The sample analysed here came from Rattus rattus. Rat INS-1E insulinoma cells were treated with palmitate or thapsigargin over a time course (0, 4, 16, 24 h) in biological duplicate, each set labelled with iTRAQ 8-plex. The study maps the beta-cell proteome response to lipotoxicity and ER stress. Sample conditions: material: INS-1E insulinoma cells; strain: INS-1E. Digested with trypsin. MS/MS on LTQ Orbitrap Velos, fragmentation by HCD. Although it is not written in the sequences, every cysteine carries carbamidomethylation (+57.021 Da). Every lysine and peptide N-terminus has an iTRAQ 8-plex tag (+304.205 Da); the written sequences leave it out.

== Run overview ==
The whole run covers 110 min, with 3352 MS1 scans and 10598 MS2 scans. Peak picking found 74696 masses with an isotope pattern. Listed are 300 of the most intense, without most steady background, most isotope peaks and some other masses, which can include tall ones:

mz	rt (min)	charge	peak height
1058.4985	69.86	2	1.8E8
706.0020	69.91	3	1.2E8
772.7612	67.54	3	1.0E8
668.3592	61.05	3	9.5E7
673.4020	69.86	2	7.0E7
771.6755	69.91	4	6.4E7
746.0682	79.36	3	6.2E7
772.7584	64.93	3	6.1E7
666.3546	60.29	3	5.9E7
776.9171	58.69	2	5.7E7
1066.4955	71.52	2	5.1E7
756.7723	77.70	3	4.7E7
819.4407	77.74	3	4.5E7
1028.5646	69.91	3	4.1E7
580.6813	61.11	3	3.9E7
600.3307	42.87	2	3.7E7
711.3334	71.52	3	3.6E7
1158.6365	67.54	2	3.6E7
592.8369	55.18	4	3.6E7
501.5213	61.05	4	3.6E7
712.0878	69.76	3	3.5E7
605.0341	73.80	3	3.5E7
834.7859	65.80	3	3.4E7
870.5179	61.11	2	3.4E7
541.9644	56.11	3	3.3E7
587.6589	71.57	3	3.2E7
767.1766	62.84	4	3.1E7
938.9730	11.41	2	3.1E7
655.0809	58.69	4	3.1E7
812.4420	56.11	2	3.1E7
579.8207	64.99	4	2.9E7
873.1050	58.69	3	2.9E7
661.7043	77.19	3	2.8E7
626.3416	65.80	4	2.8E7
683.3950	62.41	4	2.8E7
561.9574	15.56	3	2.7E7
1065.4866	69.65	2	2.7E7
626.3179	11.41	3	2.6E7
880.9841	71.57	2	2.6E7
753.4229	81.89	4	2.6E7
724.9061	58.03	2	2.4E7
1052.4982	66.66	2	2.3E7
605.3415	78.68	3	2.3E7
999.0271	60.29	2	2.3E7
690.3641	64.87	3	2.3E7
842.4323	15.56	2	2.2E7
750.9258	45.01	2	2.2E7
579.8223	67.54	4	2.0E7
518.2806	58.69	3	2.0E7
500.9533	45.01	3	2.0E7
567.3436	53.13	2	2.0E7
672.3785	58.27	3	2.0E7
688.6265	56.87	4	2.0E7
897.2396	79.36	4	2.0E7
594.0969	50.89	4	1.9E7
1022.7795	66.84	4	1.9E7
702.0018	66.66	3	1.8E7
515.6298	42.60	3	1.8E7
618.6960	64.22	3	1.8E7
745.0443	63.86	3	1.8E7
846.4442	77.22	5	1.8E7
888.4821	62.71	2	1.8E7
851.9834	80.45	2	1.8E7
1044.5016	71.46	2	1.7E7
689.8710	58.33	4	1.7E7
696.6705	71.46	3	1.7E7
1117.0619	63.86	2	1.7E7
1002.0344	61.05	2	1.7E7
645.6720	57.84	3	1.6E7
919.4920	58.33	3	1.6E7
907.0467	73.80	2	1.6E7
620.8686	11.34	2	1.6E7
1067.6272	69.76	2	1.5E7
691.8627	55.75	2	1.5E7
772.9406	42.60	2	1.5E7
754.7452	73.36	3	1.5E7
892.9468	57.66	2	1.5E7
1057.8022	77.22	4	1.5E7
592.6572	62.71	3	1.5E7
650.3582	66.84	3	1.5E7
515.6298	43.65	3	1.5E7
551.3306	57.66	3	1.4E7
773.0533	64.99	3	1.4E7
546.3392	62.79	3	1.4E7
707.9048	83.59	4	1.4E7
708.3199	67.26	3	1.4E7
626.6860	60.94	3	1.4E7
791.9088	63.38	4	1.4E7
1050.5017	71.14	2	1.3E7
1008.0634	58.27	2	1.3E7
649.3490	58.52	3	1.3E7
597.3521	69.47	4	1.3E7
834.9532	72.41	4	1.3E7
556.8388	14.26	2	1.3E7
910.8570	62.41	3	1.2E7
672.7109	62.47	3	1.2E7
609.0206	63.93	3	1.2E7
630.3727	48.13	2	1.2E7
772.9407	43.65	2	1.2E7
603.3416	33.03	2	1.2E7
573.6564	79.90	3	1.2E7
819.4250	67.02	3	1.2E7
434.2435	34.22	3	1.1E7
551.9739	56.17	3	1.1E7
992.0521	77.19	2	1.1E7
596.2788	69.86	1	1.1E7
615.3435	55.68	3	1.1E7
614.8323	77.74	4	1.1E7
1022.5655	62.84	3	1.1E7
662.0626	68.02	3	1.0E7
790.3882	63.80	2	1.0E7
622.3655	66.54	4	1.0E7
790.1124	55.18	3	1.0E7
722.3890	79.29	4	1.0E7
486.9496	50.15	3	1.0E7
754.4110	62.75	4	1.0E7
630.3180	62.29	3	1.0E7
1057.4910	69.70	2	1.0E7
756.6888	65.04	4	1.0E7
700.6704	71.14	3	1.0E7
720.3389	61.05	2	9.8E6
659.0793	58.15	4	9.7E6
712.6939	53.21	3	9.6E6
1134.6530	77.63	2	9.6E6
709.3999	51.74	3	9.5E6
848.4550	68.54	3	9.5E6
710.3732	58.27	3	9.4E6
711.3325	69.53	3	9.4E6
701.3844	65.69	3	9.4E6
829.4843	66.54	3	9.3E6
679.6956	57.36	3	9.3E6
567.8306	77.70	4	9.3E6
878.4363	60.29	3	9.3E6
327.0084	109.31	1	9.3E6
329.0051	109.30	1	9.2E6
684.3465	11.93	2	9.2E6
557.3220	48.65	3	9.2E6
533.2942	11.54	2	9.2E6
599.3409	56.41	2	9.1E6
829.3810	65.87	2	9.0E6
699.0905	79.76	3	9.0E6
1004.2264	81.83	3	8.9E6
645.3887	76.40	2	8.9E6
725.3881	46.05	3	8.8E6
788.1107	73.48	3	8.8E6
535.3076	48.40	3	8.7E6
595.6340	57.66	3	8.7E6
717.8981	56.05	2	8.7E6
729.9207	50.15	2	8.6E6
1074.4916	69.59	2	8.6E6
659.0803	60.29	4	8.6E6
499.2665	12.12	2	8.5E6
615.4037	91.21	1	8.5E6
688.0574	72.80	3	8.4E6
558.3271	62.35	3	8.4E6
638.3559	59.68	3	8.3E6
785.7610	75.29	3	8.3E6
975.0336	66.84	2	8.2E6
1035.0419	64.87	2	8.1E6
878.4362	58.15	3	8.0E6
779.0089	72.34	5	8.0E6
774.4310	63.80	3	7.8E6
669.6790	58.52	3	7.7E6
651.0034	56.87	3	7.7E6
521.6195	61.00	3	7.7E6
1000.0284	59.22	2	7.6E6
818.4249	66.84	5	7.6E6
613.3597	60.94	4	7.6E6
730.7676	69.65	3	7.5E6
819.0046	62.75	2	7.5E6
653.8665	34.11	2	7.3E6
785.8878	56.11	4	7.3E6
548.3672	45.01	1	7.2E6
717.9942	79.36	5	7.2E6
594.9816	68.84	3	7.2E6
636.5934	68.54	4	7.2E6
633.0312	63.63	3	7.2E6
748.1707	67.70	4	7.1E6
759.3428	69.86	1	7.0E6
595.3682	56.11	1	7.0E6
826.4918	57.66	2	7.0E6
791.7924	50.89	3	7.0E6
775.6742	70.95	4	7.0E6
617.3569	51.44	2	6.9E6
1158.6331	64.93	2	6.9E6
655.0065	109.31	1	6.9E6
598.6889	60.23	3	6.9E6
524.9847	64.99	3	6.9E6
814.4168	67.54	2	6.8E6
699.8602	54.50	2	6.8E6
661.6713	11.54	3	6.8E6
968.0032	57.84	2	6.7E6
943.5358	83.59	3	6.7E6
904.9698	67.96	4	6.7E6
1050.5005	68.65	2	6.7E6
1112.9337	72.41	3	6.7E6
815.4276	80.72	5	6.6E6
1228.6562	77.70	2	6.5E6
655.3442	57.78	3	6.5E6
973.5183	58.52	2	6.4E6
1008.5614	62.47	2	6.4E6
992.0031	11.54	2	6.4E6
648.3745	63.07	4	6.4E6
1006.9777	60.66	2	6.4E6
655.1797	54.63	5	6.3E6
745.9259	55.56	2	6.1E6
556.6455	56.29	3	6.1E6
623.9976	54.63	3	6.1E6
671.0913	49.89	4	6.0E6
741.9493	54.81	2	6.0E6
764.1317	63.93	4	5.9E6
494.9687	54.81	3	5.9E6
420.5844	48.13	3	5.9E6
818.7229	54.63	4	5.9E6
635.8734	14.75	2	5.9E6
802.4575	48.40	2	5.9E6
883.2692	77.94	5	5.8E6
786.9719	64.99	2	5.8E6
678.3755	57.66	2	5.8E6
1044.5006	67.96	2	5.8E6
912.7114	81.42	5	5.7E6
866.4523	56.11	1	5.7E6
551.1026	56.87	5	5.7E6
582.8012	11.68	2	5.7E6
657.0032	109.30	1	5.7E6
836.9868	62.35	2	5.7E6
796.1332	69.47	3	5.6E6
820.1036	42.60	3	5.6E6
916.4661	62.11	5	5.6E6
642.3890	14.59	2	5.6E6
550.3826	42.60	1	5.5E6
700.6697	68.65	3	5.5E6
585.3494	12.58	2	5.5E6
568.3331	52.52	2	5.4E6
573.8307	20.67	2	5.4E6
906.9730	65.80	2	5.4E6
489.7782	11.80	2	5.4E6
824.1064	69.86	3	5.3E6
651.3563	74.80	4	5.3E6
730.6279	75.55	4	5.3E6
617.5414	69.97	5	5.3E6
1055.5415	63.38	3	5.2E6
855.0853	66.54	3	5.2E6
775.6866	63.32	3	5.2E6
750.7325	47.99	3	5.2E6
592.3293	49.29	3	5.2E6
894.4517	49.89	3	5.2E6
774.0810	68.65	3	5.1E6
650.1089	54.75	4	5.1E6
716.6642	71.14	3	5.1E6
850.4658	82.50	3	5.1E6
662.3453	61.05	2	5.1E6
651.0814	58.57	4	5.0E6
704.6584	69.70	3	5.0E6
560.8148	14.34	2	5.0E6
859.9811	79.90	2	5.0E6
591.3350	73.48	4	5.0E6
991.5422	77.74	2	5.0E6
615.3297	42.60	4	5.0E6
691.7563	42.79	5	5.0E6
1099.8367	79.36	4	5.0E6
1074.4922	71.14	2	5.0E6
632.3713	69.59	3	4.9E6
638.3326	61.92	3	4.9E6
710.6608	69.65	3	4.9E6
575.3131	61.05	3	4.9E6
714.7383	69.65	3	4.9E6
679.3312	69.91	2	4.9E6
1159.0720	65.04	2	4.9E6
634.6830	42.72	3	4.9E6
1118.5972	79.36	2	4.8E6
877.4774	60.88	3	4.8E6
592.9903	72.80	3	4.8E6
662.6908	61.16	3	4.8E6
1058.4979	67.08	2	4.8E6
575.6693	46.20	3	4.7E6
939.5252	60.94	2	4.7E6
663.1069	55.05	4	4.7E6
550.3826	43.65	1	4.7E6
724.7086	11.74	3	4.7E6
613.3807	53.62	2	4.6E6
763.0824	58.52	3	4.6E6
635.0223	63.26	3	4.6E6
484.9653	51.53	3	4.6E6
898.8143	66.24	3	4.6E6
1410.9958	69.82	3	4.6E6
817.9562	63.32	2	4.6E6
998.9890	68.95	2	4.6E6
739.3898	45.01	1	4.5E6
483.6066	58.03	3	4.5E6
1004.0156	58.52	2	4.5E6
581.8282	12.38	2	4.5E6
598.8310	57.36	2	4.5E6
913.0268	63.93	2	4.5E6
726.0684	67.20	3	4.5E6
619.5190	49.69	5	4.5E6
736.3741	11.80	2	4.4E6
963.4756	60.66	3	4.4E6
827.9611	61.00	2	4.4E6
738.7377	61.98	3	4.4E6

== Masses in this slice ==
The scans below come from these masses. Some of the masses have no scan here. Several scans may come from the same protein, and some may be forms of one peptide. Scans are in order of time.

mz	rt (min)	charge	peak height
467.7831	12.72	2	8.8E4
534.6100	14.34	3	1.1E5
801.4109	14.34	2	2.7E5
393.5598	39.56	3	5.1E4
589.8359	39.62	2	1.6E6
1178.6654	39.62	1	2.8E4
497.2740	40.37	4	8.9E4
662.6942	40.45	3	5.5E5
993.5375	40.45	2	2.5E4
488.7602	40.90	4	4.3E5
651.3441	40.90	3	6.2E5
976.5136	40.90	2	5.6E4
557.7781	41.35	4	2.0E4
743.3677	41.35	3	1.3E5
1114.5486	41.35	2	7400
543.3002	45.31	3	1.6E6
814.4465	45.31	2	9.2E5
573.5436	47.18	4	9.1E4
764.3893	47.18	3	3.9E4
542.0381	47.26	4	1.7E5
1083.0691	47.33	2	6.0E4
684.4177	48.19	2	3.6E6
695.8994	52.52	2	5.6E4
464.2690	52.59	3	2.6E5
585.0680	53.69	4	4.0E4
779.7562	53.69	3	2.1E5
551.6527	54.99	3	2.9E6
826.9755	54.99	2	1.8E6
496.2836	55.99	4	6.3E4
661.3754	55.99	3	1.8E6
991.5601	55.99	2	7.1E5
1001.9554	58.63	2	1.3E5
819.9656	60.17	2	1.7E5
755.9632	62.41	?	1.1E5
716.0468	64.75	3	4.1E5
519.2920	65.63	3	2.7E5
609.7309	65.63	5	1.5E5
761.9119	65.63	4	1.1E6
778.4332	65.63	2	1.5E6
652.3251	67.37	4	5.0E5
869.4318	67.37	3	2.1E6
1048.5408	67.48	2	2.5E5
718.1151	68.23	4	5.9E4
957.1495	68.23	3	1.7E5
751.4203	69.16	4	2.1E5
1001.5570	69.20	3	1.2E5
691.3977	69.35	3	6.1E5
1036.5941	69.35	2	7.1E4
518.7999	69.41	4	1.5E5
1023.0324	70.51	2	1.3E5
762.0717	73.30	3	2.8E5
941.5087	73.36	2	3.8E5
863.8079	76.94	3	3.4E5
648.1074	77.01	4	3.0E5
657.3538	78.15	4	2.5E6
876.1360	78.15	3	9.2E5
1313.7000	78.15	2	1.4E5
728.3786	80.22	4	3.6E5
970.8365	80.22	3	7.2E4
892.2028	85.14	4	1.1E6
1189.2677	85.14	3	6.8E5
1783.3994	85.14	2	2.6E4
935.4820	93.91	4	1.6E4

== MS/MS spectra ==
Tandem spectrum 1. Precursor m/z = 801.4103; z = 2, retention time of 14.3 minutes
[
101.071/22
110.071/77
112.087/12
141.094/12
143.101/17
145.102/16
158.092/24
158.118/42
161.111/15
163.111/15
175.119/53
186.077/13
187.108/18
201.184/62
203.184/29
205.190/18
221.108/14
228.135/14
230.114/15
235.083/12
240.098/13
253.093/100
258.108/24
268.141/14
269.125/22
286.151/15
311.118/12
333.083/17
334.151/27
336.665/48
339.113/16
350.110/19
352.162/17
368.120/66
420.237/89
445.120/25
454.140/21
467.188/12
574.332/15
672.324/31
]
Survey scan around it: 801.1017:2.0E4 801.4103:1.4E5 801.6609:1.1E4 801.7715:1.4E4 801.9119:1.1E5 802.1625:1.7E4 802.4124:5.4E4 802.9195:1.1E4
Leading candidate: DHDVQELGTQR - fairly confident
Protein: Ribonuclease P protein subunit p29 (Pop4, Q5M882, Rattus norvegicus)
Fragment ions: 420.24 b1, 110.07 imm(H), 175.12 y1, 672.32 b3, 158.09 y1-NH3, 101.07 imm(Q), 352.16 int HDV, 574.33 y5, 286.15 y2-NH3, 112.09 imm(R-NH3)

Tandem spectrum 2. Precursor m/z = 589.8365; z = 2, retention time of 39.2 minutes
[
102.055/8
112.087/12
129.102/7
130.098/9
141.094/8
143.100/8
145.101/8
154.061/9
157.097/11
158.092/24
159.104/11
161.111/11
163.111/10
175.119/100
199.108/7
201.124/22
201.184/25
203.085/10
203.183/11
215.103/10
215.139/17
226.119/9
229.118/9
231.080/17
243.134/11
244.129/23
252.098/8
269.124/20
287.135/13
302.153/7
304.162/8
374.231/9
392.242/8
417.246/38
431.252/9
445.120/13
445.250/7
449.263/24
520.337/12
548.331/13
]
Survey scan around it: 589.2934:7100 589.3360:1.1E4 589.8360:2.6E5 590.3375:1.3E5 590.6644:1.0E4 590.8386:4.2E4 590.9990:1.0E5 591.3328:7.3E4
Leading candidate: SGVVDLER - confident
Protein: MIA SH3 domain ER export factor 3 (Mia3, A0ABK0LMS4, Rattus norvegicus)
Fragment ions: 175.12 y1, 417.25 y3, 449.26 b2, 158.09 y1-NH3, 201.12 int DL-CO, 215.14 int LE-CO, 287.14 y2-NH3, 548.33 b3, 112.09 imm(R-NH3), 520.34 a3, 243.13 int LE, 157.10 int GV, 215.10 int VD, 431.25 b2-H2O, 229.12 int DL, 304.16 y2, 392.24 b1, 102.06 imm(E), 129.10 int GV-CO

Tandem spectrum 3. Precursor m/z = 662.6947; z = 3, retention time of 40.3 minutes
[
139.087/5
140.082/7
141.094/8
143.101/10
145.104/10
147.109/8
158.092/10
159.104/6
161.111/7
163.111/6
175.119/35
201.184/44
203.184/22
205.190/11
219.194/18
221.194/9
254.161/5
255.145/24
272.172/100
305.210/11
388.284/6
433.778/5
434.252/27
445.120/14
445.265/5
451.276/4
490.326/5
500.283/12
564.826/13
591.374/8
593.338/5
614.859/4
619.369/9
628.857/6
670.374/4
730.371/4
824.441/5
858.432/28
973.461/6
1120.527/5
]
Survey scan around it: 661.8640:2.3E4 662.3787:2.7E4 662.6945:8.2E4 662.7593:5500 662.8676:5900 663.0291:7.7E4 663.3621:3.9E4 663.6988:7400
Leading candidate: EKFDGATEVEPR - confident
Protein: Protein Wnt-4 (Wnt4, Q9QXQ5, Rattus norvegicus)
Fragment ions: 272.17 y2, 175.12 y1, 858.43 y8, 434.25 b1, 255.15 y2-NH3, 564.83 b4 2+, 500.28 y4, 305.21 cleaved tag, 158.09 y1-NH3, 973.46 y9, 628.86 b6 2+, 433.78 b2 2+, 593.34 b5 2+, 1120.53 y10, 254.16 y2-H2O, 730.37 y6, 670.37 b7-H2O 2+

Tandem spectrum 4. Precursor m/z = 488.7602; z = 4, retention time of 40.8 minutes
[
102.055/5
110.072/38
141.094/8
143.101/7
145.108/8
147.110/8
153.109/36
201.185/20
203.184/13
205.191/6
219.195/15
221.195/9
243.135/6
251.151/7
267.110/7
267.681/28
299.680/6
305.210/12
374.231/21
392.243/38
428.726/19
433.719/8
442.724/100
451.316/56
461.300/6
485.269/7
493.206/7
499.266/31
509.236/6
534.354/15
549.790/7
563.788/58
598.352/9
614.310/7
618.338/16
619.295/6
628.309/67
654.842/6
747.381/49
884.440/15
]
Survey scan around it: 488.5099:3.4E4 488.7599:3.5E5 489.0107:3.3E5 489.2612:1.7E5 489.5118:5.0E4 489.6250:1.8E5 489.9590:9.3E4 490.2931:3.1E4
Leading candidate: SPEEHLEEVM(ox)K - confident
Protein: Tyrosine-protein kinase BAZ1B (Baz1b, A6J0E2, Rattus norvegicus)
Fragment ions: 442.72 b5 2+, 628.31 b8 2+, 563.79 b7 2+, 451.32 y1, 747.38 b4, 392.24 b1, 110.07 imm(H), 499.27 b6 2+, 267.68 y2-CH4SO 2+, 618.34 b3, 884.44 b5, 534.35 y2-CH4SO, 305.21 cleaved tag, 598.35 y2, 433.72 b5-H2O 2+, 251.15 int HL, 493.21 int PEEH, 267.11 int EH, 299.68 y2 2+, 509.24 int EEHL, 461.30 a2, 243.14 int LE, 102.06 imm(E)

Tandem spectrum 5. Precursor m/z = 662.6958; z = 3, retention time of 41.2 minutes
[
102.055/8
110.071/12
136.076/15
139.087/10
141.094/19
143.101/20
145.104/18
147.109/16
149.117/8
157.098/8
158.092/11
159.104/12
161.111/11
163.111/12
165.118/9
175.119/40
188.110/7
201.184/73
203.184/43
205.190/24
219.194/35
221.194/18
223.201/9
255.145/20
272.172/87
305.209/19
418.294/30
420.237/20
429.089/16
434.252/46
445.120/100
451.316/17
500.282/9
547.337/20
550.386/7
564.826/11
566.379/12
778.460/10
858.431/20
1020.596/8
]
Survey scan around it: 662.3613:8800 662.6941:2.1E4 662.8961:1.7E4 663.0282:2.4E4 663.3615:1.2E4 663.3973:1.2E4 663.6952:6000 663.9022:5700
Same precursor as scan 3. Shared peaks include that scan's b1, b4 2+, y1, y2, y4 and y8.
Leading candidate: EKFDGATEVEPR - fairly confident
Protein: Protein Wnt-4 (Wnt4, Q9QXQ5, Rattus norvegicus)
Fragment ions: 272.17 y2, 434.25 b1, 175.12 y1, 858.43 y8, 255.15 y2-NH3, 305.21 cleaved tag, 564.83 b4 2+, 158.09 y1-NH3, 500.28 y4, 102.06 imm(E)

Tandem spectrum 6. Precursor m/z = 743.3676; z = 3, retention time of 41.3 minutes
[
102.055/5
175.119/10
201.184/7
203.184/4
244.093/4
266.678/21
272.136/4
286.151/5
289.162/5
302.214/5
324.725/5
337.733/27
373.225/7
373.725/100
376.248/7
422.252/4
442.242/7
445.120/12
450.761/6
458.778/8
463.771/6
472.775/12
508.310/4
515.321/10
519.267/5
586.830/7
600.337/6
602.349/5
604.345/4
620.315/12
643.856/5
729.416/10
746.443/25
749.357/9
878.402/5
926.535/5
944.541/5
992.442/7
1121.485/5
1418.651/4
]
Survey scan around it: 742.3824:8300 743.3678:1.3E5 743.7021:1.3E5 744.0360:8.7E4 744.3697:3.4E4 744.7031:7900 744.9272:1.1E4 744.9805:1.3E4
Leading candidate: ARVDPTVENEETFM(ox)NR - confident
Protein: Mortality factor 4-like protein 1 (Morf4l1, Q6AYU1, Rattus norvegicus)
Fragment ions: 373.73 b4 2+, 746.44 b4, 266.68 b2 2+, 620.32 y5-CH4SO, 472.78 b6 2+, 515.32 b2-NH3, 729.42 b4-NH3, 175.12 y1, 749.36 y6-CH4SO, 586.83 b8 2+, 992.44 y8-CH4SO, 376.25 b1, 463.77 b6-H2O 2+, 643.86 b9 2+, 519.27 y4-CH4SO, 944.54 b6, 102.06 imm(E), 878.40 y7-CH4SO, 289.16 y2, 1121.49 y9-CH4SO, 926.54 b6-H2O, 272.14 y2-NH3, 1418.65 y12-CH4SO, 422.25 b5 2+, 244.09 int EN

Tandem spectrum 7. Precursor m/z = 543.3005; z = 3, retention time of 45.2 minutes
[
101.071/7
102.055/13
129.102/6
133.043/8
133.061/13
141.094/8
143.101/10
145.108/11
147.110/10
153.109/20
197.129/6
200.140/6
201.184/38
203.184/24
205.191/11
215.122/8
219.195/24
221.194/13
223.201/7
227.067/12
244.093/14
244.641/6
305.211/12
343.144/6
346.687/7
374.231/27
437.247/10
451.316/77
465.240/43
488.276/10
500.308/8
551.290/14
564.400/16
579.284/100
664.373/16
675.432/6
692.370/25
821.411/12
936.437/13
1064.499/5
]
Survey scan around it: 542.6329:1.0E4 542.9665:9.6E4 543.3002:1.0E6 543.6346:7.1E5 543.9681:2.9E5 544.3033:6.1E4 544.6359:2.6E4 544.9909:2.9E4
Leading candidate: CNLEDQIK - confident
Protein: MIA SH3 domain ER export factor 3 (Mia3, A0ABK0LMS4, Rattus norvegicus)
Fragment ions: 579.28 b2, 451.32 y1, 465.24 b1, 692.37 b3, 564.40 y2, 664.37 a3, 551.29 a2, 244.09 int DQ, 102.06 imm(E), 936.44 b5, 305.21 cleaved tag, 821.41 b4, 437.25 a1, 133.04 imm(C(cam)), 101.07 imm(Q), 675.43 y3-NH3, 1064.50 b6

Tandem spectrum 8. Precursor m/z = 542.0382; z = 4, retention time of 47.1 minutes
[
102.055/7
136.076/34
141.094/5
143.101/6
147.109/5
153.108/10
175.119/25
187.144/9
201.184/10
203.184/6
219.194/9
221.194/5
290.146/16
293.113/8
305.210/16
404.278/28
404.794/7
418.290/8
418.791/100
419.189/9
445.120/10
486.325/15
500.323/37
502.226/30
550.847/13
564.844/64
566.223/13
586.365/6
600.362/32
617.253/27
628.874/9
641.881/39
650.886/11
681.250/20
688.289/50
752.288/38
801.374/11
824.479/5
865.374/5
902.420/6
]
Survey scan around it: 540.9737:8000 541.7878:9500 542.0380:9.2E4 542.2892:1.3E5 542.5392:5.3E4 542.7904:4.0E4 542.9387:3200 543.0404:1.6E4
Leading candidate: VKYEATIADM(ox)EDR - confident
Protein: Myosin heavy chain 14 (Myh14, A0A8I6A9A3, Rattus norvegicus)
Fragment ions: 418.79 b2 2+, 564.84 b4 2+, 688.29 y6-CH4SO, 641.88 b6-H2O 2+, 752.29 y6, 500.32 b3 2+, 136.08 imm(Y), 600.36 b5 2+, 502.23 y4-CH4SO, 404.28 b1, 617.25 y5-CH4SO, 175.12 y1, 681.25 y5, 290.15 y2, 305.21 cleaved tag, 566.22 y4, 801.37 y7-CH4SO, 650.89 b6 2+, 419.19 y3, 293.11 int YE, 102.06 imm(E), 902.42 y8-CH4SO, 865.37 y7

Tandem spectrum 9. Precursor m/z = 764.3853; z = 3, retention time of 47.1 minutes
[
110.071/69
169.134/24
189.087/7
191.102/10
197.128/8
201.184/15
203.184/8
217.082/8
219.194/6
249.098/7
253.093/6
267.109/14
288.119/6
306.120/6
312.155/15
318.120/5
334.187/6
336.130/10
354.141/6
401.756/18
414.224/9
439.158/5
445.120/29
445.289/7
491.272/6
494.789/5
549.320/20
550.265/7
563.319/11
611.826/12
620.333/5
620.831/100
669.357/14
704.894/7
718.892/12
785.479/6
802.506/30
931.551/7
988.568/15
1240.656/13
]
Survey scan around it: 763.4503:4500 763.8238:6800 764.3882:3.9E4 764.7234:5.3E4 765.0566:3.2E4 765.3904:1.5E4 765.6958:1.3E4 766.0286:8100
Leading candidate: RLLDEGHDPVHESPVDTA - confident
Protein: Secretogranin-1 (Chgb, O35314, Rattus norvegicus)
Fragment ions: 620.83 b8 2+, 110.07 imm(H), 802.51 b4, 169.13 int PV-CO, 401.76 b4 2+, 312.16 int DPV, 988.57 b6, 669.36 b9 2+, 267.11 int HE, 1240.66 b8, 718.89 b10 2+, 611.83 b8-H2O 2+, 563.32 b7 2+, 336.13 int HES-H2O, 191.10 y2, 197.13 int PV, 217.08 int ES, 189.09 int ES-CO, 931.55 b5, 550.27 int PVHES, 249.10 int HE-H2O, 334.19 int PVH, 354.14 int HES, 253.09 int HD, 785.48 b4-NH3, 288.12 y3-H2O, 494.79 b6 2+, 439.16 int DEGH

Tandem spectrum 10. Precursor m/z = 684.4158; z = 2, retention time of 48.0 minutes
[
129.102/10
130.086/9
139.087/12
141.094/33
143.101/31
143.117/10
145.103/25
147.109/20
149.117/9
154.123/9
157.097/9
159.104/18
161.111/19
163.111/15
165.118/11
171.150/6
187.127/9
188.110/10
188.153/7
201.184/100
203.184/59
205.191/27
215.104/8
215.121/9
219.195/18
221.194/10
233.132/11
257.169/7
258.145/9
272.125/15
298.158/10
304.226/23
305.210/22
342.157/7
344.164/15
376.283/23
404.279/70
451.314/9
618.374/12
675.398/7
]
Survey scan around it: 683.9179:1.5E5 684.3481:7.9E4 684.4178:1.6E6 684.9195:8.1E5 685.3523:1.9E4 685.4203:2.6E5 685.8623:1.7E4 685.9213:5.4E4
Leading candidate: unassigned

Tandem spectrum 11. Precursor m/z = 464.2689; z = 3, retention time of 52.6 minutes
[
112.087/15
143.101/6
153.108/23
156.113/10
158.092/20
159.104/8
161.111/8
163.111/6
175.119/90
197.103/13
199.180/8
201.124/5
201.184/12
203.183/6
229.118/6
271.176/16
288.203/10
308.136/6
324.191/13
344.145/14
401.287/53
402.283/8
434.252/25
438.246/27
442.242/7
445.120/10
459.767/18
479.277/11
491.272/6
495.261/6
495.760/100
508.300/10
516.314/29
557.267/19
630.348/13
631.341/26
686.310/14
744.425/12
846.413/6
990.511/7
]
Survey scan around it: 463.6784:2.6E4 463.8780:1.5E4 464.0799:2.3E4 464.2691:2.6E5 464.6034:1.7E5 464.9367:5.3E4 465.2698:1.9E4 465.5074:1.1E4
Leading candidate: EGRIDDLLR - confident
Protein: Tousled-like kinase 2 (Tlk2, A0A8I5ZZQ4, Rattus norvegicus)
Fragment ions: 495.76 b6 2+, 175.12 y1, 401.29 y3, 516.31 y4, 438.25 b5 2+, 631.34 y5, 434.25 b1, 158.09 y1-NH3, 271.18 y2-NH3, 112.09 imm(R-NH3), 344.15 int IDD, 324.19 b3 2+, 630.35 b3-NH3, 744.43 y6, 479.28 y8 2+, 288.20 y2, 402.28 y3 iso1, 990.51 b6, 442.24 int GRID, 491.27 b2, 229.12 int ID, 201.12 int ID-CO

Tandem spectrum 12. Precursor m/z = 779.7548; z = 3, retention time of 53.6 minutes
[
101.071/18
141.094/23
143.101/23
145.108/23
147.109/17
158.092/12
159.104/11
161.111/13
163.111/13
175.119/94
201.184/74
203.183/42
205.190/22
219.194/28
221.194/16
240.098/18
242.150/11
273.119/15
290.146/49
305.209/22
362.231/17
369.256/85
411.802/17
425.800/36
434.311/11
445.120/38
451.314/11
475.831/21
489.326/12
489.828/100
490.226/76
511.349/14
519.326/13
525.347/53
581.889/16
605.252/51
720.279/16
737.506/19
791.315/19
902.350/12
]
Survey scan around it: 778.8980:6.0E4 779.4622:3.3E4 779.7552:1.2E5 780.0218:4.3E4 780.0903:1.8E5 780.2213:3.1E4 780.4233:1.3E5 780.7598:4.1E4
Leading candidate: KIQALQQQADDAEDR - confident
Protein: Tropomyosin alpha-4 chain (Tpm4, P09495, Rattus norvegicus)
Fragment ions: 489.83 b3 2+, 175.12 y1, 369.26 b1 2+, 490.23 y4, 525.35 b4 2+, 605.25 y5, 290.15 y2, 425.80 b2 2+, 305.21 cleaved tag, 791.32 y7, 737.51 b1, 101.07 imm(Q), 720.28 y6, 581.89 b5 2+, 273.12 y2-NH3, 158.09 y1-NH3, 902.35 y8-NH3, 242.15 int IQ

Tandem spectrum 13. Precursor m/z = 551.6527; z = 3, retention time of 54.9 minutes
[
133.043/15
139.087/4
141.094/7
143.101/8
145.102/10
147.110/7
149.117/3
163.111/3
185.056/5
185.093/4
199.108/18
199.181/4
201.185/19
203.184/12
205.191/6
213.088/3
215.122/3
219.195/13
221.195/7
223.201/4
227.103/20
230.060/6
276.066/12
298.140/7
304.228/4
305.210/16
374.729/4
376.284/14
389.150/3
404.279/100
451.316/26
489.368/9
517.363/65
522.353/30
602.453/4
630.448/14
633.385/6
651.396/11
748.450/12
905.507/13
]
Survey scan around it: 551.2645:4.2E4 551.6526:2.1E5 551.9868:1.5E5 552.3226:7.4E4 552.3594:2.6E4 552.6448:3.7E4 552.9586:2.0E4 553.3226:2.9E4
Leading candidate: VLLCDPEAK - confident
Protein: Protein RRP5 homolog (Pdcd11, D3ZNI3, Rattus norvegicus)
Fragment ions: 404.28 b1, 517.36 b2, 522.35 y2, 451.32 y1, 227.10 int PE, 199.11 int PE-CO, 305.21 cleaved tag, 133.04 imm(C(cam)), 630.45 b3, 376.28 a1, 905.51 b5, 748.45 y4, 276.07 int CD, 651.40 y3, 489.37 a2, 298.14 int PEA, 633.39 y3-H2O, 185.09 int DP-CO, 602.45 a3, 374.73 y4 2+, 213.09 int DP, 389.15 int LCD

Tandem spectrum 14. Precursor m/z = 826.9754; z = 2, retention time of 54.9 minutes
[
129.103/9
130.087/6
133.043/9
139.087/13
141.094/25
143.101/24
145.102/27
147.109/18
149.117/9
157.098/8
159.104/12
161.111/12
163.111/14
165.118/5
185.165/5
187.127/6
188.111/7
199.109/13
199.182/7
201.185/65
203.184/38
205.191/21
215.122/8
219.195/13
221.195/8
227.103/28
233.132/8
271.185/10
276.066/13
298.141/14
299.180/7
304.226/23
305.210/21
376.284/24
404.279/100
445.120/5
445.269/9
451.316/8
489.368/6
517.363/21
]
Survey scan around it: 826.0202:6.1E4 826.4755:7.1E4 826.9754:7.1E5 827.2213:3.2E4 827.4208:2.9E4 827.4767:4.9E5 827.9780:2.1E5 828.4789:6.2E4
Same neutral mass as scan 13, in a different charge state and at about the same time. The peaks in common include that scan's b1, b2 and y1.
Leading candidate: VLLCDPEAK - fairly confident
Protein: Protein RRP5 homolog (Pdcd11, D3ZNI3, Rattus norvegicus)
Fragment ions: 404.28 b1, 376.28 a1, 517.36 b2, 305.21 cleaved tag, 298.14 int PEA, 133.04 imm(C(cam)), 451.32 y1, 489.37 a2

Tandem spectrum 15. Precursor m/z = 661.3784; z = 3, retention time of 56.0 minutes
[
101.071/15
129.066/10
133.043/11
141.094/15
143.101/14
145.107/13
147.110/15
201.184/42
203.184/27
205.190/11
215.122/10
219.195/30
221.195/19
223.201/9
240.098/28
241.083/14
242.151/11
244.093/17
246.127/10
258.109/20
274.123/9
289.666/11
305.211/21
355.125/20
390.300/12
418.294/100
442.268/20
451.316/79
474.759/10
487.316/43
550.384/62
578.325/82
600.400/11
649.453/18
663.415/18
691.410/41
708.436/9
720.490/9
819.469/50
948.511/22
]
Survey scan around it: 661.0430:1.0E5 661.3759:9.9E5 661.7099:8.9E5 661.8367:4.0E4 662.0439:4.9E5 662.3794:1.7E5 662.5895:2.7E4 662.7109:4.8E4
Leading candidate: LCLQEQDAAVVK - confident
Protein: Mitotic arrest deficient 1 like 1 (Mad1l1, A0A8I6A596, Rattus norvegicus)
Fragment ions: 418.29 b1, 578.33 b2, 451.32 y1, 550.38 y2, 819.47 b4, 691.41 b3, 240.10 int QE-H2O, 948.51 b5, 305.21 cleaved tag, 258.11 int QE, 649.45 y3, 663.42 a3, 244.09 int QD, 101.07 imm(Q), 390.30 a1, 242.15 int LQ, 133.04 imm(C(cam)), 246.13 int CL-CO, 274.12 int CL, 720.49 y4

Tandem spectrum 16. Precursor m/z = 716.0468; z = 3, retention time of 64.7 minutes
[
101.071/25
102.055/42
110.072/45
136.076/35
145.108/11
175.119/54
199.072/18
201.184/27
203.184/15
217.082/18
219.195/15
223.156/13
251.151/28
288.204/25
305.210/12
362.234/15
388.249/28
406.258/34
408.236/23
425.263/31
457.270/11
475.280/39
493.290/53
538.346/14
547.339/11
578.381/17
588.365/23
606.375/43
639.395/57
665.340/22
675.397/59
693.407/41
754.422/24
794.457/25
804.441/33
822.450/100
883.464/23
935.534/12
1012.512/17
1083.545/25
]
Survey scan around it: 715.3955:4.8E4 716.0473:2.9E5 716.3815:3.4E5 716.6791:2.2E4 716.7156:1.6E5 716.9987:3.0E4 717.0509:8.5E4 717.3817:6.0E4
Leading candidate: TSLSEIQAEEDTLHLR - confident
Protein: Angiopoietin-like 8 (Angptl8, A0A8I6A1K9, Rattus norvegicus)
Fragment ions: 822.45 b5, 675.40 b4-H2O, 639.40 y5, 175.12 y1, 493.29 b2, 110.07 imm(H), 606.38 b3, 102.06 imm(E), 693.41 b4, 475.28 b2-H2O, 406.26 b1, 804.44 b5-H2O, 425.26 y3, 251.15 int LH, 1083.55 y9, 794.46 a5, 101.07 imm(Q), 288.20 y2, 754.42 y6, 588.37 b3-H2O, 883.46 y7, 408.24 y3-NH3, 199.07 int SE-H2O, 217.08 int SE, 1012.51 y8, 578.38 a3, 538.35 y4, 223.16 int LH-CO, 935.53 b6, 305.21 cleaved tag

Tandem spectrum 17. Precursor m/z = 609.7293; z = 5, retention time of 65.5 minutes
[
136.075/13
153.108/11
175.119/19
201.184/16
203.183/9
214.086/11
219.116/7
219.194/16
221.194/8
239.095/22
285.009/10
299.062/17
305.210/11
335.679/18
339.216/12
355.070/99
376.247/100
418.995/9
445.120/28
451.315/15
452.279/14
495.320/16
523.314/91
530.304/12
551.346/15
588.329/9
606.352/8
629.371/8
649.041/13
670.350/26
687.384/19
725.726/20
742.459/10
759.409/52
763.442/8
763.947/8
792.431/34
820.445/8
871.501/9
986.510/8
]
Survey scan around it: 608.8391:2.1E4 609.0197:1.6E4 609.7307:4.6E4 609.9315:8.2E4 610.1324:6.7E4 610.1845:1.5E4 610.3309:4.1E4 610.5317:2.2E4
Leading candidate: AFM(ox)VTDDDIRKQEELVQQVR - confident
Protein: Methyl-CpG binding domain protein 3 (Mbd3, F7EY92, Rattus norvegicus)
Fragment ions: 376.25 b1, 523.31 b2, 759.41 y16 3+, 792.43 y17 3+, 670.35 b3, 725.73 y15 3+, 175.12 y1, 687.38 y14 3+, 495.32 a2, 649.04 y13 3+, 530.30 y4, 305.21 cleaved tag, 742.46 y6, 871.50 y7, 629.37 y5, 606.35 b3-CH4SO

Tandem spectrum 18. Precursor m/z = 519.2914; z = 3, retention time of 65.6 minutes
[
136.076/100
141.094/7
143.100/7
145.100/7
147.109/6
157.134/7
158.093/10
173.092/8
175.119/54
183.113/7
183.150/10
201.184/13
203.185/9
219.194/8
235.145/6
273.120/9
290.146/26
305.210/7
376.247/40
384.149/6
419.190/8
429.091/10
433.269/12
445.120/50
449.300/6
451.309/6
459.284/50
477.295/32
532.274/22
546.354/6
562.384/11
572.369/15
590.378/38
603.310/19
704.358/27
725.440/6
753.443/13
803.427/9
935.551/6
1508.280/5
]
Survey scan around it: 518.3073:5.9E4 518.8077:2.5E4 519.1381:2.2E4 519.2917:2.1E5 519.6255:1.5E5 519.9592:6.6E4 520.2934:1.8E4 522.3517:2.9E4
Leading candidate: ATLYVTAIEDR - confident
Protein: Protein arginine N-methyltransferase 1 (Prmt1, Q63009, Rattus norvegicus)
Fragment ions: 136.08 imm(Y), 175.12 y1, 459.28 b2-H2O, 376.25 b1, 590.38 b3, 477.30 b2, 704.36 y6, 290.15 y2, 532.27 y4, 603.31 y5, 572.37 b3-H2O, 753.44 b4, 562.38 a3, 158.09 y1-NH3, 273.12 y2-NH3, 803.43 y7, 419.19 y3, 173.09 int TA, 305.21 cleaved tag, 145.10 int TA-CO, 449.30 a2, 935.55 b6-H2O, 725.44 a4

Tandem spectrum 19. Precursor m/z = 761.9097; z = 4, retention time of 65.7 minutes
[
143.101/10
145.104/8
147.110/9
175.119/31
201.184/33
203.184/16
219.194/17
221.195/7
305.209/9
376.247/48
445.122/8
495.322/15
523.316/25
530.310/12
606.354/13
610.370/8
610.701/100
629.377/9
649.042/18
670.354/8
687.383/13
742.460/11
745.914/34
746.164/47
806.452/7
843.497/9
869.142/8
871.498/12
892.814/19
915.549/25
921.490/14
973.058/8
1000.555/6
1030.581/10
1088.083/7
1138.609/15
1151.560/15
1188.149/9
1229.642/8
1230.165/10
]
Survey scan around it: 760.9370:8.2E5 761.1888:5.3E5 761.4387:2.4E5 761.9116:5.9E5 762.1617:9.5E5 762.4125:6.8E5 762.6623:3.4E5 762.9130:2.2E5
The same neutral mass as scan 17, at another charge and at about the same time. The peaks in common include scan 17's b3, y1, y4, y5, y6, y7, y13 3+ and y14 3+.
Leading candidate: AFM(ox)VTDDDIRKQEELVQQVR - confident
Protein: Methyl-CpG binding domain protein 3 (Mbd3, F7EY92, Rattus norvegicus)
Fragment ions: 610.70 y12 3+, 376.25 b1, 746.16 parent-CH4SO 4+ iso1, 745.91 parent-CH4SO 4+, 175.12 y1, 523.32 b2, 915.55 y12 2+, 649.04 y13 3+, 1151.56 b8-CH4SO, 495.32 a2, 1138.61 y16 2+, 921.49 b6-CH4SO, 687.38 y14 3+, 606.35 b3-CH4SO, 530.31 y4, 871.50 y7, 742.46 y6, 1030.58 y14 2+, 305.21 cleaved tag, 1188.15 y17 2+, 629.38 y5, 670.35 b3, 973.06 y13 2+, 1088.08 y15 2+, 1000.56 y8

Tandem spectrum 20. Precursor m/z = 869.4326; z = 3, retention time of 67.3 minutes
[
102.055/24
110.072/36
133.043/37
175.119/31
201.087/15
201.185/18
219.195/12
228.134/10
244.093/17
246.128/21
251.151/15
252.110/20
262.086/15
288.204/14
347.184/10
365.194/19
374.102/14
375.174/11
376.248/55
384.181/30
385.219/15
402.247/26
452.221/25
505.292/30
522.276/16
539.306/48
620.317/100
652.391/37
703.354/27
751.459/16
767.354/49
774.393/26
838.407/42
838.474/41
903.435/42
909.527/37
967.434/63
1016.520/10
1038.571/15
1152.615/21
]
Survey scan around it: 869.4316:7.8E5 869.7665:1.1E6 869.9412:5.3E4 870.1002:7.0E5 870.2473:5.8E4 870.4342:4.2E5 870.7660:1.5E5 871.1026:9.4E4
Leading candidate: AEDM(ox)AELTCLNEASVLHNLR - confident
Protein: Myosin heavy chain 14 (Myh14, A0A8I6A9A3, Rattus norvegicus)
Fragment ions: 620.32 b3, 967.43 b6, 376.25 b1, 767.35 b4, 539.31 y4, 903.44 b6-CH4SO, 652.39 y5, 133.04 imm(C(cam)), 909.53 y8, 110.07 imm(H), 175.12 y1, 505.29 b2, 703.35 b4-CH4SO, 402.25 y3, 774.39 b5-CH4SO, 102.06 imm(E), 1152.62 y10, 252.11 int HN, 365.19 int LHN, 244.09 int NE, 522.28 y4-NH3, 751.46 y6, 251.15 int LH, 1038.57 y9, 385.22 y3-NH3, 262.09 int TC, 201.09 int AE, 288.20 y2, 375.17 int LTC, 228.13 int LN, 1016.52 b7-CH4SO

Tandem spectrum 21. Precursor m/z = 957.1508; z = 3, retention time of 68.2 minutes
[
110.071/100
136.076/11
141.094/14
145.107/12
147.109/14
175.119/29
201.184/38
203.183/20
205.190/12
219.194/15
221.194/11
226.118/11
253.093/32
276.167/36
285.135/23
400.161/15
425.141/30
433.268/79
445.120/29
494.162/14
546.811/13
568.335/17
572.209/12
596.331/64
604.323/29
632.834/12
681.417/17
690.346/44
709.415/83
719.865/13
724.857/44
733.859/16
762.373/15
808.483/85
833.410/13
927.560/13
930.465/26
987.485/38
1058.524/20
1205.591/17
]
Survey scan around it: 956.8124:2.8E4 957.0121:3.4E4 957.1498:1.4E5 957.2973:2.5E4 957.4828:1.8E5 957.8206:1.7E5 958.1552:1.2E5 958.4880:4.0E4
Leading candidate: QYLVFHDGDSVVFAGPAGNSVETR - confident
Protein: Acylamino-acid-releasing enzyme (Apeh, P13676, Rattus norvegicus)
Fragment ions: 110.07 imm(H), 808.48 b4, 709.42 b3, 433.27 b1, 596.33 b2, 690.35 b9 2+, 724.86 b10-H2O 2+, 987.49 y10, 276.17 y2, 253.09 int HD, 425.14 int HDGD, 175.12 y1, 604.32 b7 2+, 930.47 y9, 285.14 int FH, 1058.52 y11, 1205.59 y12, 681.42 a3, 568.34 a2, 733.86 b10 2+, 400.16 int FHD, 762.37 y7, 546.81 b6 2+, 833.41 y8, 632.83 b8 2+, 226.12 int AGP, 136.08 imm(Y)

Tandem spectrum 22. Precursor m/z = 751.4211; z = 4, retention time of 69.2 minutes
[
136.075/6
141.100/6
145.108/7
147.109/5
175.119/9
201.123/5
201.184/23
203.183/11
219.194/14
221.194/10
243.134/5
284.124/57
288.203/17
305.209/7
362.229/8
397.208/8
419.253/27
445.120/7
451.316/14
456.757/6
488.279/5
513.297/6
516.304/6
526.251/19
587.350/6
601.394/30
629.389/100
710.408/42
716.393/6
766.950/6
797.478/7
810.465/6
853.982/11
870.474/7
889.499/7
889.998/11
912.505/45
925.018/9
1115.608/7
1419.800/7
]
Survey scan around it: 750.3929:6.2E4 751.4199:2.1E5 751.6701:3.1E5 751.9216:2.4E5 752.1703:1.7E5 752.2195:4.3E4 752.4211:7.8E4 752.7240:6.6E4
Leading candidate: GGPIPADLEAASSLPSSKEVAELR - confident
Protein: Mitotic arrest deficient 1 like 1 (Mad1l1, A0A8I6A596, Rattus norvegicus)
Fragment ions: 629.39 b4, 284.12 int PAD, 912.51 b7, 710.41 y10 2+, 601.39 a4, 419.25 b2, 526.25 int PADLE, 288.20 y2, 853.98 y13 2+, 890.00 y14 2+ iso1, 175.12 y1, 925.02 y15 2+, 397.21 int IPAD, 362.23 b1, 889.50 y14 2+, 305.21 cleaved tag, 1419.80 y10, 797.48 b6, 587.35 y5, 516.30 b3, 810.47 y12 2+, 766.95 y11 2+, 716.39 y6, 201.12 int SL, 243.13 int LE, 488.28 y4

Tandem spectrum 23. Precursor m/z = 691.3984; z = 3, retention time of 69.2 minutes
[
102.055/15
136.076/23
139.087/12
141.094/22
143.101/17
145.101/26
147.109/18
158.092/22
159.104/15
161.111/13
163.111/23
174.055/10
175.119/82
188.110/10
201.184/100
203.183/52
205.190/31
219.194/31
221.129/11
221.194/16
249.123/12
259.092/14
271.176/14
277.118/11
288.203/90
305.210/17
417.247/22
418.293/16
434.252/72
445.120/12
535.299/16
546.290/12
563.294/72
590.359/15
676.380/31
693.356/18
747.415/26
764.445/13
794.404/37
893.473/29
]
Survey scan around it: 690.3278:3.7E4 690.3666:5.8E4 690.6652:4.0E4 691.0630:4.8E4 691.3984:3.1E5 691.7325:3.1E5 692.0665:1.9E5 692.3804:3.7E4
Leading candidate: EEIAKVTFEELR - confident
Protein: Acetoacetyl-CoA synthetase (Aacs, Q9JMI1, Rattus norvegicus)
Fragment ions: 288.20 y2, 175.12 y1, 563.29 b2, 434.25 b1, 794.40 y6, 676.38 b3, 893.47 y7, 747.42 b4, 158.09 y1-NH3, 417.25 y3, 693.36 y5, 305.21 cleaved tag, 535.30 a2, 102.06 imm(E), 590.36 b5 2+, 271.18 y2-NH3, 259.09 int EE, 546.29 y4, 249.12 int TF, 277.12 int FE, 221.13 int TF-CO

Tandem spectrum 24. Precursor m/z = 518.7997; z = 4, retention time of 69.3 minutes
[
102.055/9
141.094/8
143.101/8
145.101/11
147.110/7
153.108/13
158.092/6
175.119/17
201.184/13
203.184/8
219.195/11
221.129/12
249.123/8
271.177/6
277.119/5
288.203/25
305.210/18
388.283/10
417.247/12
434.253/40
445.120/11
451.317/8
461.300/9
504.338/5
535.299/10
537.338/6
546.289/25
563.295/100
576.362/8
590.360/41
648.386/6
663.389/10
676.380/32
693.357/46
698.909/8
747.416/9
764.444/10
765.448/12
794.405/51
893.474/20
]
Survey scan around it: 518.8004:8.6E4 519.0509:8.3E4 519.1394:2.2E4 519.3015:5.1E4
Same neutral mass as scan 23, in a different charge state and at about the same time. Shared peaks include scan 23's b5 2+, y1, y2, y3, y4, y5, y6 and y7.
Leading candidate: EEIAKVTFEELR - confident
Protein: Acetoacetyl-CoA synthetase (Aacs, Q9JMI1, Rattus norvegicus)
Fragment ions: 563.30 b2, 794.41 y6, 693.36 y5, 590.36 b5 2+, 434.25 b1, 676.38 b3, 288.20 y2, 546.29 y4, 893.47 y7, 305.21 cleaved tag, 175.12 y1, 417.25 y3, 221.13 int TF-CO, 663.39 y8 2+, 535.30 a2, 747.42 b4, 102.06 imm(E), 698.91 y9 2+, 249.12 int TF, 158.09 y1-NH3, 271.18 y2-NH3, 648.39 a3, 504.34 int AK, 277.12 int FE

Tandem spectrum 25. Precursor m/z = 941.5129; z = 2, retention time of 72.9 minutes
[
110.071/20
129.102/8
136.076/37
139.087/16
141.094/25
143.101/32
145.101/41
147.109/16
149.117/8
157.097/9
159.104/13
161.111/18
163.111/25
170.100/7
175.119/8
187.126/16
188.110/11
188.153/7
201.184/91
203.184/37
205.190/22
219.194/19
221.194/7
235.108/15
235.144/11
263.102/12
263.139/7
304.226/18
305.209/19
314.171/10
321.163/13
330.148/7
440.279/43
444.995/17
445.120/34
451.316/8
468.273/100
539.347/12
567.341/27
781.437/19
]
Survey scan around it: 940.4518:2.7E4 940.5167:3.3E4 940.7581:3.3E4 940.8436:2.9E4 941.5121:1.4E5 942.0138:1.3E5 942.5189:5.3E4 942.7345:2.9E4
Leading candidate: YVVDFLM(ox)ENK - fairly confident
Protein: Translation initiation factor eIF2B subunit gamma (Eif2b3, P70541, Rattus norvegicus)
Fragment ions: 468.27 b1, 440.28 a1, 136.08 imm(Y), 567.34 b2, 305.21 cleaved tag, 781.44 b4, 539.35 a2, 314.17 int VVD, 451.32 y1

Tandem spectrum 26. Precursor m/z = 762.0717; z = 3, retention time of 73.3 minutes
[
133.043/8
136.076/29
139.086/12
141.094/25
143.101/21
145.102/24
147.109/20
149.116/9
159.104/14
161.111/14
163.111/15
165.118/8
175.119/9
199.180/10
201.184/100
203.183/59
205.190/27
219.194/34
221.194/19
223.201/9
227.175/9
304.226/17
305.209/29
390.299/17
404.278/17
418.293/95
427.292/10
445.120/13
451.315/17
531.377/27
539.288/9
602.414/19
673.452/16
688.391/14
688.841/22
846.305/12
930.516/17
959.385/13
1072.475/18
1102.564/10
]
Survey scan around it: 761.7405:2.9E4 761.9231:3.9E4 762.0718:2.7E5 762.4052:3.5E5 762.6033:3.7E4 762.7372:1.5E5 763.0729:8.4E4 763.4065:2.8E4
Leading candidate: unidentified

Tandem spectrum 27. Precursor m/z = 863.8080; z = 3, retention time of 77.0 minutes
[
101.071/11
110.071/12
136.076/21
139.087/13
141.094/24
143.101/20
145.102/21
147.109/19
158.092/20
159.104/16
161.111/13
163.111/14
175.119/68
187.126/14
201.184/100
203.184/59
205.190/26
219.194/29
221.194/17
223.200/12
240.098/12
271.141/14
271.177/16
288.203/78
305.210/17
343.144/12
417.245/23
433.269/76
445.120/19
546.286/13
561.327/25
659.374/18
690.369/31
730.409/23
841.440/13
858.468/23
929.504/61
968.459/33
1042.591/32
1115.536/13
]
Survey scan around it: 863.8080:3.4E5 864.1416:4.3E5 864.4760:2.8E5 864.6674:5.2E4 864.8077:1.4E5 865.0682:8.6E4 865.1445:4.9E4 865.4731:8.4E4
Leading candidate: QQEYDFKIAQALEELR - confident
Protein: Lamin B2 (Lmnb2, D3ZLC1, Rattus norvegicus)
Fragment ions: 288.20 y2, 433.27 b1, 175.12 y1, 929.50 y8, 968.46 b5, 1042.59 y9, 690.37 b3, 561.33 b2, 730.41 y6, 417.25 y3, 858.47 y7, 136.08 imm(Y), 158.09 y1-NH3, 659.37 y5, 305.21 cleaved tag, 271.18 y2-NH3, 271.14 int AQA, 1115.54 b6, 546.29 y4, 841.44 y7-NH3, 101.07 imm(Q)

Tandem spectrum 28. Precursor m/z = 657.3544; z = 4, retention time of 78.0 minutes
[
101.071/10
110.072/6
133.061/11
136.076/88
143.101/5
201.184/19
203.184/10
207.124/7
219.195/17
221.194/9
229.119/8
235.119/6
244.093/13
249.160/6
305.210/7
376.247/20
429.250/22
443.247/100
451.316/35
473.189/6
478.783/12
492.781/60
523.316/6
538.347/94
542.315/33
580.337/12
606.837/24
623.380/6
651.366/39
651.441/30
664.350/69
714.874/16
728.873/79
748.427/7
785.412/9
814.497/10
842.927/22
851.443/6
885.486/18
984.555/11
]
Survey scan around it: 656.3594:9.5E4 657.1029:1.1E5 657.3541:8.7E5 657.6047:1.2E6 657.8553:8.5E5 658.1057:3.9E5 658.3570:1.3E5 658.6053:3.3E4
Leading candidate: AFGAPHVVEDEIDQYLSK - confident
Protein: Nuclear protein localization protein 4 homolog (Nploc4, Q9ES54, Rattus norvegicus)
Fragment ions: 443.25 b6 2+, 538.35 y2, 136.08 imm(Y), 728.87 b11 2+, 664.35 b10 2+, 492.78 b7 2+, 451.32 y1, 542.32 b8 2+, 606.84 b9 2+, 842.93 b13 2+, 376.25 b1, 885.49 b6, 244.09 int DQ, 580.34 b3, 984.56 b7, 814.50 y4, 101.07 imm(Q), 785.41 b12 2+, 229.12 int VE, 207.12 int PH-CO, 305.21 cleaved tag, 748.43 b5, 523.32 b2, 473.19 int VEDE, 110.07 imm(H), 235.12 int PH

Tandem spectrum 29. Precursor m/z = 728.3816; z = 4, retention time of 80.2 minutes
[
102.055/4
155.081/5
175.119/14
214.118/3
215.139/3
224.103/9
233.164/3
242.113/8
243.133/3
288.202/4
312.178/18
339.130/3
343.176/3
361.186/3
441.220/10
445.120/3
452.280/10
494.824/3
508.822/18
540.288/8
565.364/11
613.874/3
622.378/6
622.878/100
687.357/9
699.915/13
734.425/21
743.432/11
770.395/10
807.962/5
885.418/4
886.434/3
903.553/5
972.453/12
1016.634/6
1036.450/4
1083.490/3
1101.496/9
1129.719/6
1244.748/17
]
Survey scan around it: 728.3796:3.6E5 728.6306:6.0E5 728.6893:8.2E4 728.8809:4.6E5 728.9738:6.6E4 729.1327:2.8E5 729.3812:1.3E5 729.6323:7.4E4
Leading candidate: ERISLLLDPGSFLESDM(ox)FVEHR - confident
Protein: Propionyl-CoA carboxylase beta chain, mitochondrial (Pccb, P07633, Rattus norvegicus)
Fragment ions: 622.88 b8 2+, 734.43 b11-H2O 2+, 312.18 y2, 508.82 b6 2+, 1244.75 b8, 175.12 y1, 699.92 b10 2+, 972.45 y8-CH4SO, 743.43 b11 2+, 565.36 b7 2+, 452.28 b5 2+, 770.40 y6-CH4SO, 441.22 y3, 1101.50 y9-CH4SO, 224.10 int PGS-H2O, 687.36 y5, 540.29 y4, 242.11 int PGS, 1016.63 b6, 1129.72 b7, 155.08 int PG, 903.55 b5, 807.96 b12-H2O 2+, 885.42 y7-CH4SO, 102.06 imm(E), 1036.45 y8, 243.13 int LE, 613.87 b8-H2O 2+, 886.43 y7-CH4SO iso1, 215.14 int LE-CO

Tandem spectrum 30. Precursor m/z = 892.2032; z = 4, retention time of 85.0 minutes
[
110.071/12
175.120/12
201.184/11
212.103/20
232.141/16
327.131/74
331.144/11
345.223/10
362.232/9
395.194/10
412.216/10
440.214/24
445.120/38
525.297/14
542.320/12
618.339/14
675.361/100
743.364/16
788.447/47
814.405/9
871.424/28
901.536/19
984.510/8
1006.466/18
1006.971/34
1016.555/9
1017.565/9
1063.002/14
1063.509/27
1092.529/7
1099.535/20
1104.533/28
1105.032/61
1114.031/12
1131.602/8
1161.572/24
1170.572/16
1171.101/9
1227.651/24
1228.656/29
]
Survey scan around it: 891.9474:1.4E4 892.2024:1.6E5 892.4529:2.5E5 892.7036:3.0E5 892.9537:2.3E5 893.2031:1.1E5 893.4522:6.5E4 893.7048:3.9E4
Leading candidate: GYW(diox)AGLDASAQTTSHELTIPNDLIGCIIGR - fairly confident
Protein: Poly(rC) binding protein 2 (Pcbp2, A0A8I6AP00, Rattus norvegicus)
Fragment ions: 675.36 y6, 327.13 int PND, 1105.03 b18-NH3 2+, 788.45 y7, 1006.97 b16 2+ iso1, 1228.66 y11 iso1, 871.42 b5, 1104.53 b18-H2O 2+, 1063.51 b17 2+ iso1, 440.21 int IPND, 1161.57 b19-NH3 2+, 1227.65 y11, 212.10 int PN, 1099.54 b7, 901.54 y8, 1006.47 b16 2+, 743.36 b3, 232.14 y2, 1170.57 b8, 618.34 y5, 525.30 b2, 1063.00 b17 2+, 175.12 y1, 110.07 imm(H), 331.14 int IGC, 345.22 y3, 814.41 b4, 1017.57 y9 iso1, 1016.56 y9, 362.23 b1, 984.51 b6

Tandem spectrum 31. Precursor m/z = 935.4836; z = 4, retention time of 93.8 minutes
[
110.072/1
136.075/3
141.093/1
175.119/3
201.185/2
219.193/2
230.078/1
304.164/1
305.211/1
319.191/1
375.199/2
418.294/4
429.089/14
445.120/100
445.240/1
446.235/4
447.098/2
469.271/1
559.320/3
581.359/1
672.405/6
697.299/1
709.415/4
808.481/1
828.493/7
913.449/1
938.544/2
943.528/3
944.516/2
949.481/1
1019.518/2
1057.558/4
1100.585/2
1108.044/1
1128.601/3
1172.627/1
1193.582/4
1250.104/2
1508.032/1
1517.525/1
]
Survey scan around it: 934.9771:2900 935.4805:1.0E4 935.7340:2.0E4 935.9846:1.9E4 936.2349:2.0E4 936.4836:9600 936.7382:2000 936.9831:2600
Leading candidate: LYQVEYAM(ox)EAIGHAGTCLGILANDGVLLAAER - confident
Protein: Proteasome subunit alpha type-4 (Psma4, P21670, Rattus norvegicus)
Fragment ions: 828.49 y8, 672.41 y6, 418.29 b1, 1057.56 y10, 709.42 b3, 446.24 y4, 559.32 y5, 175.12 y1, 1128.60 y11, 943.53 y9, 136.08 imm(Y), 1019.52 b16-NH3 2+, 944.52 y9 iso1, 375.20 y3, 1100.59 b6, 581.36 b2, 913.45 b13 2+, 110.07 imm(H), 304.16 y2, 305.21 cleaved tag, 1108.04 b17 2+, 808.48 b4

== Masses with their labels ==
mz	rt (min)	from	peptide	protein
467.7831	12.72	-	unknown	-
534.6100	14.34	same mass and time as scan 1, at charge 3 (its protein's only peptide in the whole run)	DHDVQELGTQR	Pop4 (rests on one peptide)
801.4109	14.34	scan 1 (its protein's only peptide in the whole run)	DHDVQELGTQR	Pop4 (rests on one peptide)
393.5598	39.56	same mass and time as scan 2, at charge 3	SGVVDLER	Mia3
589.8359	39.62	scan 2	SGVVDLER	Mia3
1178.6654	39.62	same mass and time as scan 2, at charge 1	SGVVDLER	Mia3
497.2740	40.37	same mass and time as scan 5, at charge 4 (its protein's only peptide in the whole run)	EKFDGATEVEPR	Wnt4 (rests on one peptide)
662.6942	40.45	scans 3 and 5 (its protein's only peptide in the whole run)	EKFDGATEVEPR	Wnt4 (rests on one peptide)
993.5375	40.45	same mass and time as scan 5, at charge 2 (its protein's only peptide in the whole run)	EKFDGATEVEPR	Wnt4 (rests on one peptide)
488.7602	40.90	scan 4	SPEEHLEEVM(ox)K	Baz1b
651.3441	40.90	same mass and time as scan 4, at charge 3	SPEEHLEEVM(ox)K	Baz1b
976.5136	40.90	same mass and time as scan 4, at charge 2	SPEEHLEEVM(ox)K	Baz1b
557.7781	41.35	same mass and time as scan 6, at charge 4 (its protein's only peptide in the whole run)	ARVDPTVENEETFM(ox)NR	Morf4l1 (rests on one peptide)
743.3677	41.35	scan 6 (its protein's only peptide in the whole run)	ARVDPTVENEETFM(ox)NR	Morf4l1 (rests on one peptide)
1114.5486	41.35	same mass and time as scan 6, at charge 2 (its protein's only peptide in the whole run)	ARVDPTVENEETFM(ox)NR	Morf4l1 (rests on one peptide)
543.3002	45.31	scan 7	CNLEDQIK	Mia3
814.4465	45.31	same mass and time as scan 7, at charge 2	CNLEDQIK	Mia3
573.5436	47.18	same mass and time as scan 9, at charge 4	RLLDEGHDPVHESPVDTA	Chgb
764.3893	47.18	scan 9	RLLDEGHDPVHESPVDTA	Chgb
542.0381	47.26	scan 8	VKYEATIADM(ox)EDR	Myh14
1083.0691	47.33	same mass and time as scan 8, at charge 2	VKYEATIADM(ox)EDR	Myh14
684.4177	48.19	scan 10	unknown	-
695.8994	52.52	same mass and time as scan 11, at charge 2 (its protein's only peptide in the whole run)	EGRIDDLLR	Tlk2 (rests on one peptide)
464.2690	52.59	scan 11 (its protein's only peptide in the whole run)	EGRIDDLLR	Tlk2 (rests on one peptide)
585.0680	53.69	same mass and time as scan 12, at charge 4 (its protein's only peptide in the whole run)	KIQALQQQADDAEDR	Tpm4 (rests on one peptide)
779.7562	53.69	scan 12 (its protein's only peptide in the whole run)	KIQALQQQADDAEDR	Tpm4 (rests on one peptide)
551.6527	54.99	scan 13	VLLCDPEAK	Pdcd11
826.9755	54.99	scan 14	VLLCDPEAK	Pdcd11
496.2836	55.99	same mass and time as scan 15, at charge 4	LCLQEQDAAVVK	Mad1l1
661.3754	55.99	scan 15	LCLQEQDAAVVK	Mad1l1
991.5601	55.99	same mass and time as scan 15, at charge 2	LCLQEQDAAVVK	Mad1l1
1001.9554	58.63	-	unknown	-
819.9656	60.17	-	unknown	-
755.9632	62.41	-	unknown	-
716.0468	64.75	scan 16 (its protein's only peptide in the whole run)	TSLSEIQAEEDTLHLR	Angptl8 (rests on one peptide)
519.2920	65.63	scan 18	ATLYVTAIEDR	Prmt1
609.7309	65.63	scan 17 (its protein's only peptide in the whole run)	AFM(ox)VTDDDIRKQEELVQQVR	Mbd3 (rests on one peptide)
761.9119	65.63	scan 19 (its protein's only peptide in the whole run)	AFM(ox)VTDDDIRKQEELVQQVR	Mbd3 (rests on one peptide)
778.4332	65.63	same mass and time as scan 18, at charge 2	ATLYVTAIEDR	Prmt1
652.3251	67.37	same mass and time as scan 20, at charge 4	AEDM(ox)AELTCLNEASVLHNLR	Myh14
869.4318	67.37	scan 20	AEDM(ox)AELTCLNEASVLHNLR	Myh14
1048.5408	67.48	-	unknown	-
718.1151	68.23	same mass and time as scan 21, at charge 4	QYLVFHDGDSVVFAGPAGNSVETR	Apeh
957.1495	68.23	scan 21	QYLVFHDGDSVVFAGPAGNSVETR	Apeh
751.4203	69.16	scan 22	GGPIPADLEAASSLPSSKEVAELR	Mad1l1
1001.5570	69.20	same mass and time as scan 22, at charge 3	GGPIPADLEAASSLPSSKEVAELR	Mad1l1
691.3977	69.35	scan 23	EEIAKVTFEELR	Aacs
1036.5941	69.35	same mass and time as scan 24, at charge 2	EEIAKVTFEELR	Aacs
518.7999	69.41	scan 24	EEIAKVTFEELR	Aacs
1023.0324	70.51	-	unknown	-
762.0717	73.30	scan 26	unknown	-
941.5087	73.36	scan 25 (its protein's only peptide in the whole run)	YVVDFLM(ox)ENK	Eif2b3 (rests on one peptide)
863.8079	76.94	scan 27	QQEYDFKIAQALEELR	Lmnb2
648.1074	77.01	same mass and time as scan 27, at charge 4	QQEYDFKIAQALEELR	Lmnb2
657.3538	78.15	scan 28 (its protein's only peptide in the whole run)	AFGAPHVVEDEIDQYLSK	Nploc4 (rests on one peptide)
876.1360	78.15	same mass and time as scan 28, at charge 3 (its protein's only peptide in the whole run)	AFGAPHVVEDEIDQYLSK	Nploc4 (rests on one peptide)
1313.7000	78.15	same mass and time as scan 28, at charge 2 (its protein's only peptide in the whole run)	AFGAPHVVEDEIDQYLSK	Nploc4 (rests on one peptide)
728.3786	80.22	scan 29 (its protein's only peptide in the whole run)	ERISLLLDPGSFLESDM(ox)FVEHR	Pccb (rests on one peptide)
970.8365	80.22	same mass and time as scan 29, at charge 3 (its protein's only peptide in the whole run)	ERISLLLDPGSFLESDM(ox)FVEHR	Pccb (rests on one peptide)
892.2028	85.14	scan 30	GYW(diox)AGLDASAQTTSHELTIPNDLIGCIIGR	Pcbp2
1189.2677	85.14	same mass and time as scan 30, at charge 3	GYW(diox)AGLDASAQTTSHELTIPNDLIGCIIGR	Pcbp2
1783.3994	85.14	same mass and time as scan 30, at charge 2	GYW(diox)AGLDASAQTTSHELTIPNDLIGCIIGR	Pcbp2
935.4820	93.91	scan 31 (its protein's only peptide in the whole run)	LYQVEYAM(ox)EAIGHAGTCLGILANDGVLLAAER	Psma4 (rests on one peptide)

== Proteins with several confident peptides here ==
- Scans 2 and 7: 2 peptides of MIA SH3 domain ER export factor 3 (Mia3, A0ABK0LMS4, Rattus norvegicus). These scans cover residues 394-401 and 1552-1559 of its 1968 residues.
- Scans 8 and 20: 2 peptides of Myosin heavy chain 14 (Myh14, A0A8I6A9A3, Rattus norvegicus). These scans cover residues 103-122 and 1092-1104 of its 2041 residues.
- Scans 15 and 22: 2 peptides of Mitotic arrest deficient 1 like 1 (Mad1l1, A0A8I6A596, Rattus norvegicus). These scans cover residues 281-292 and 630-653 of its 766 residues.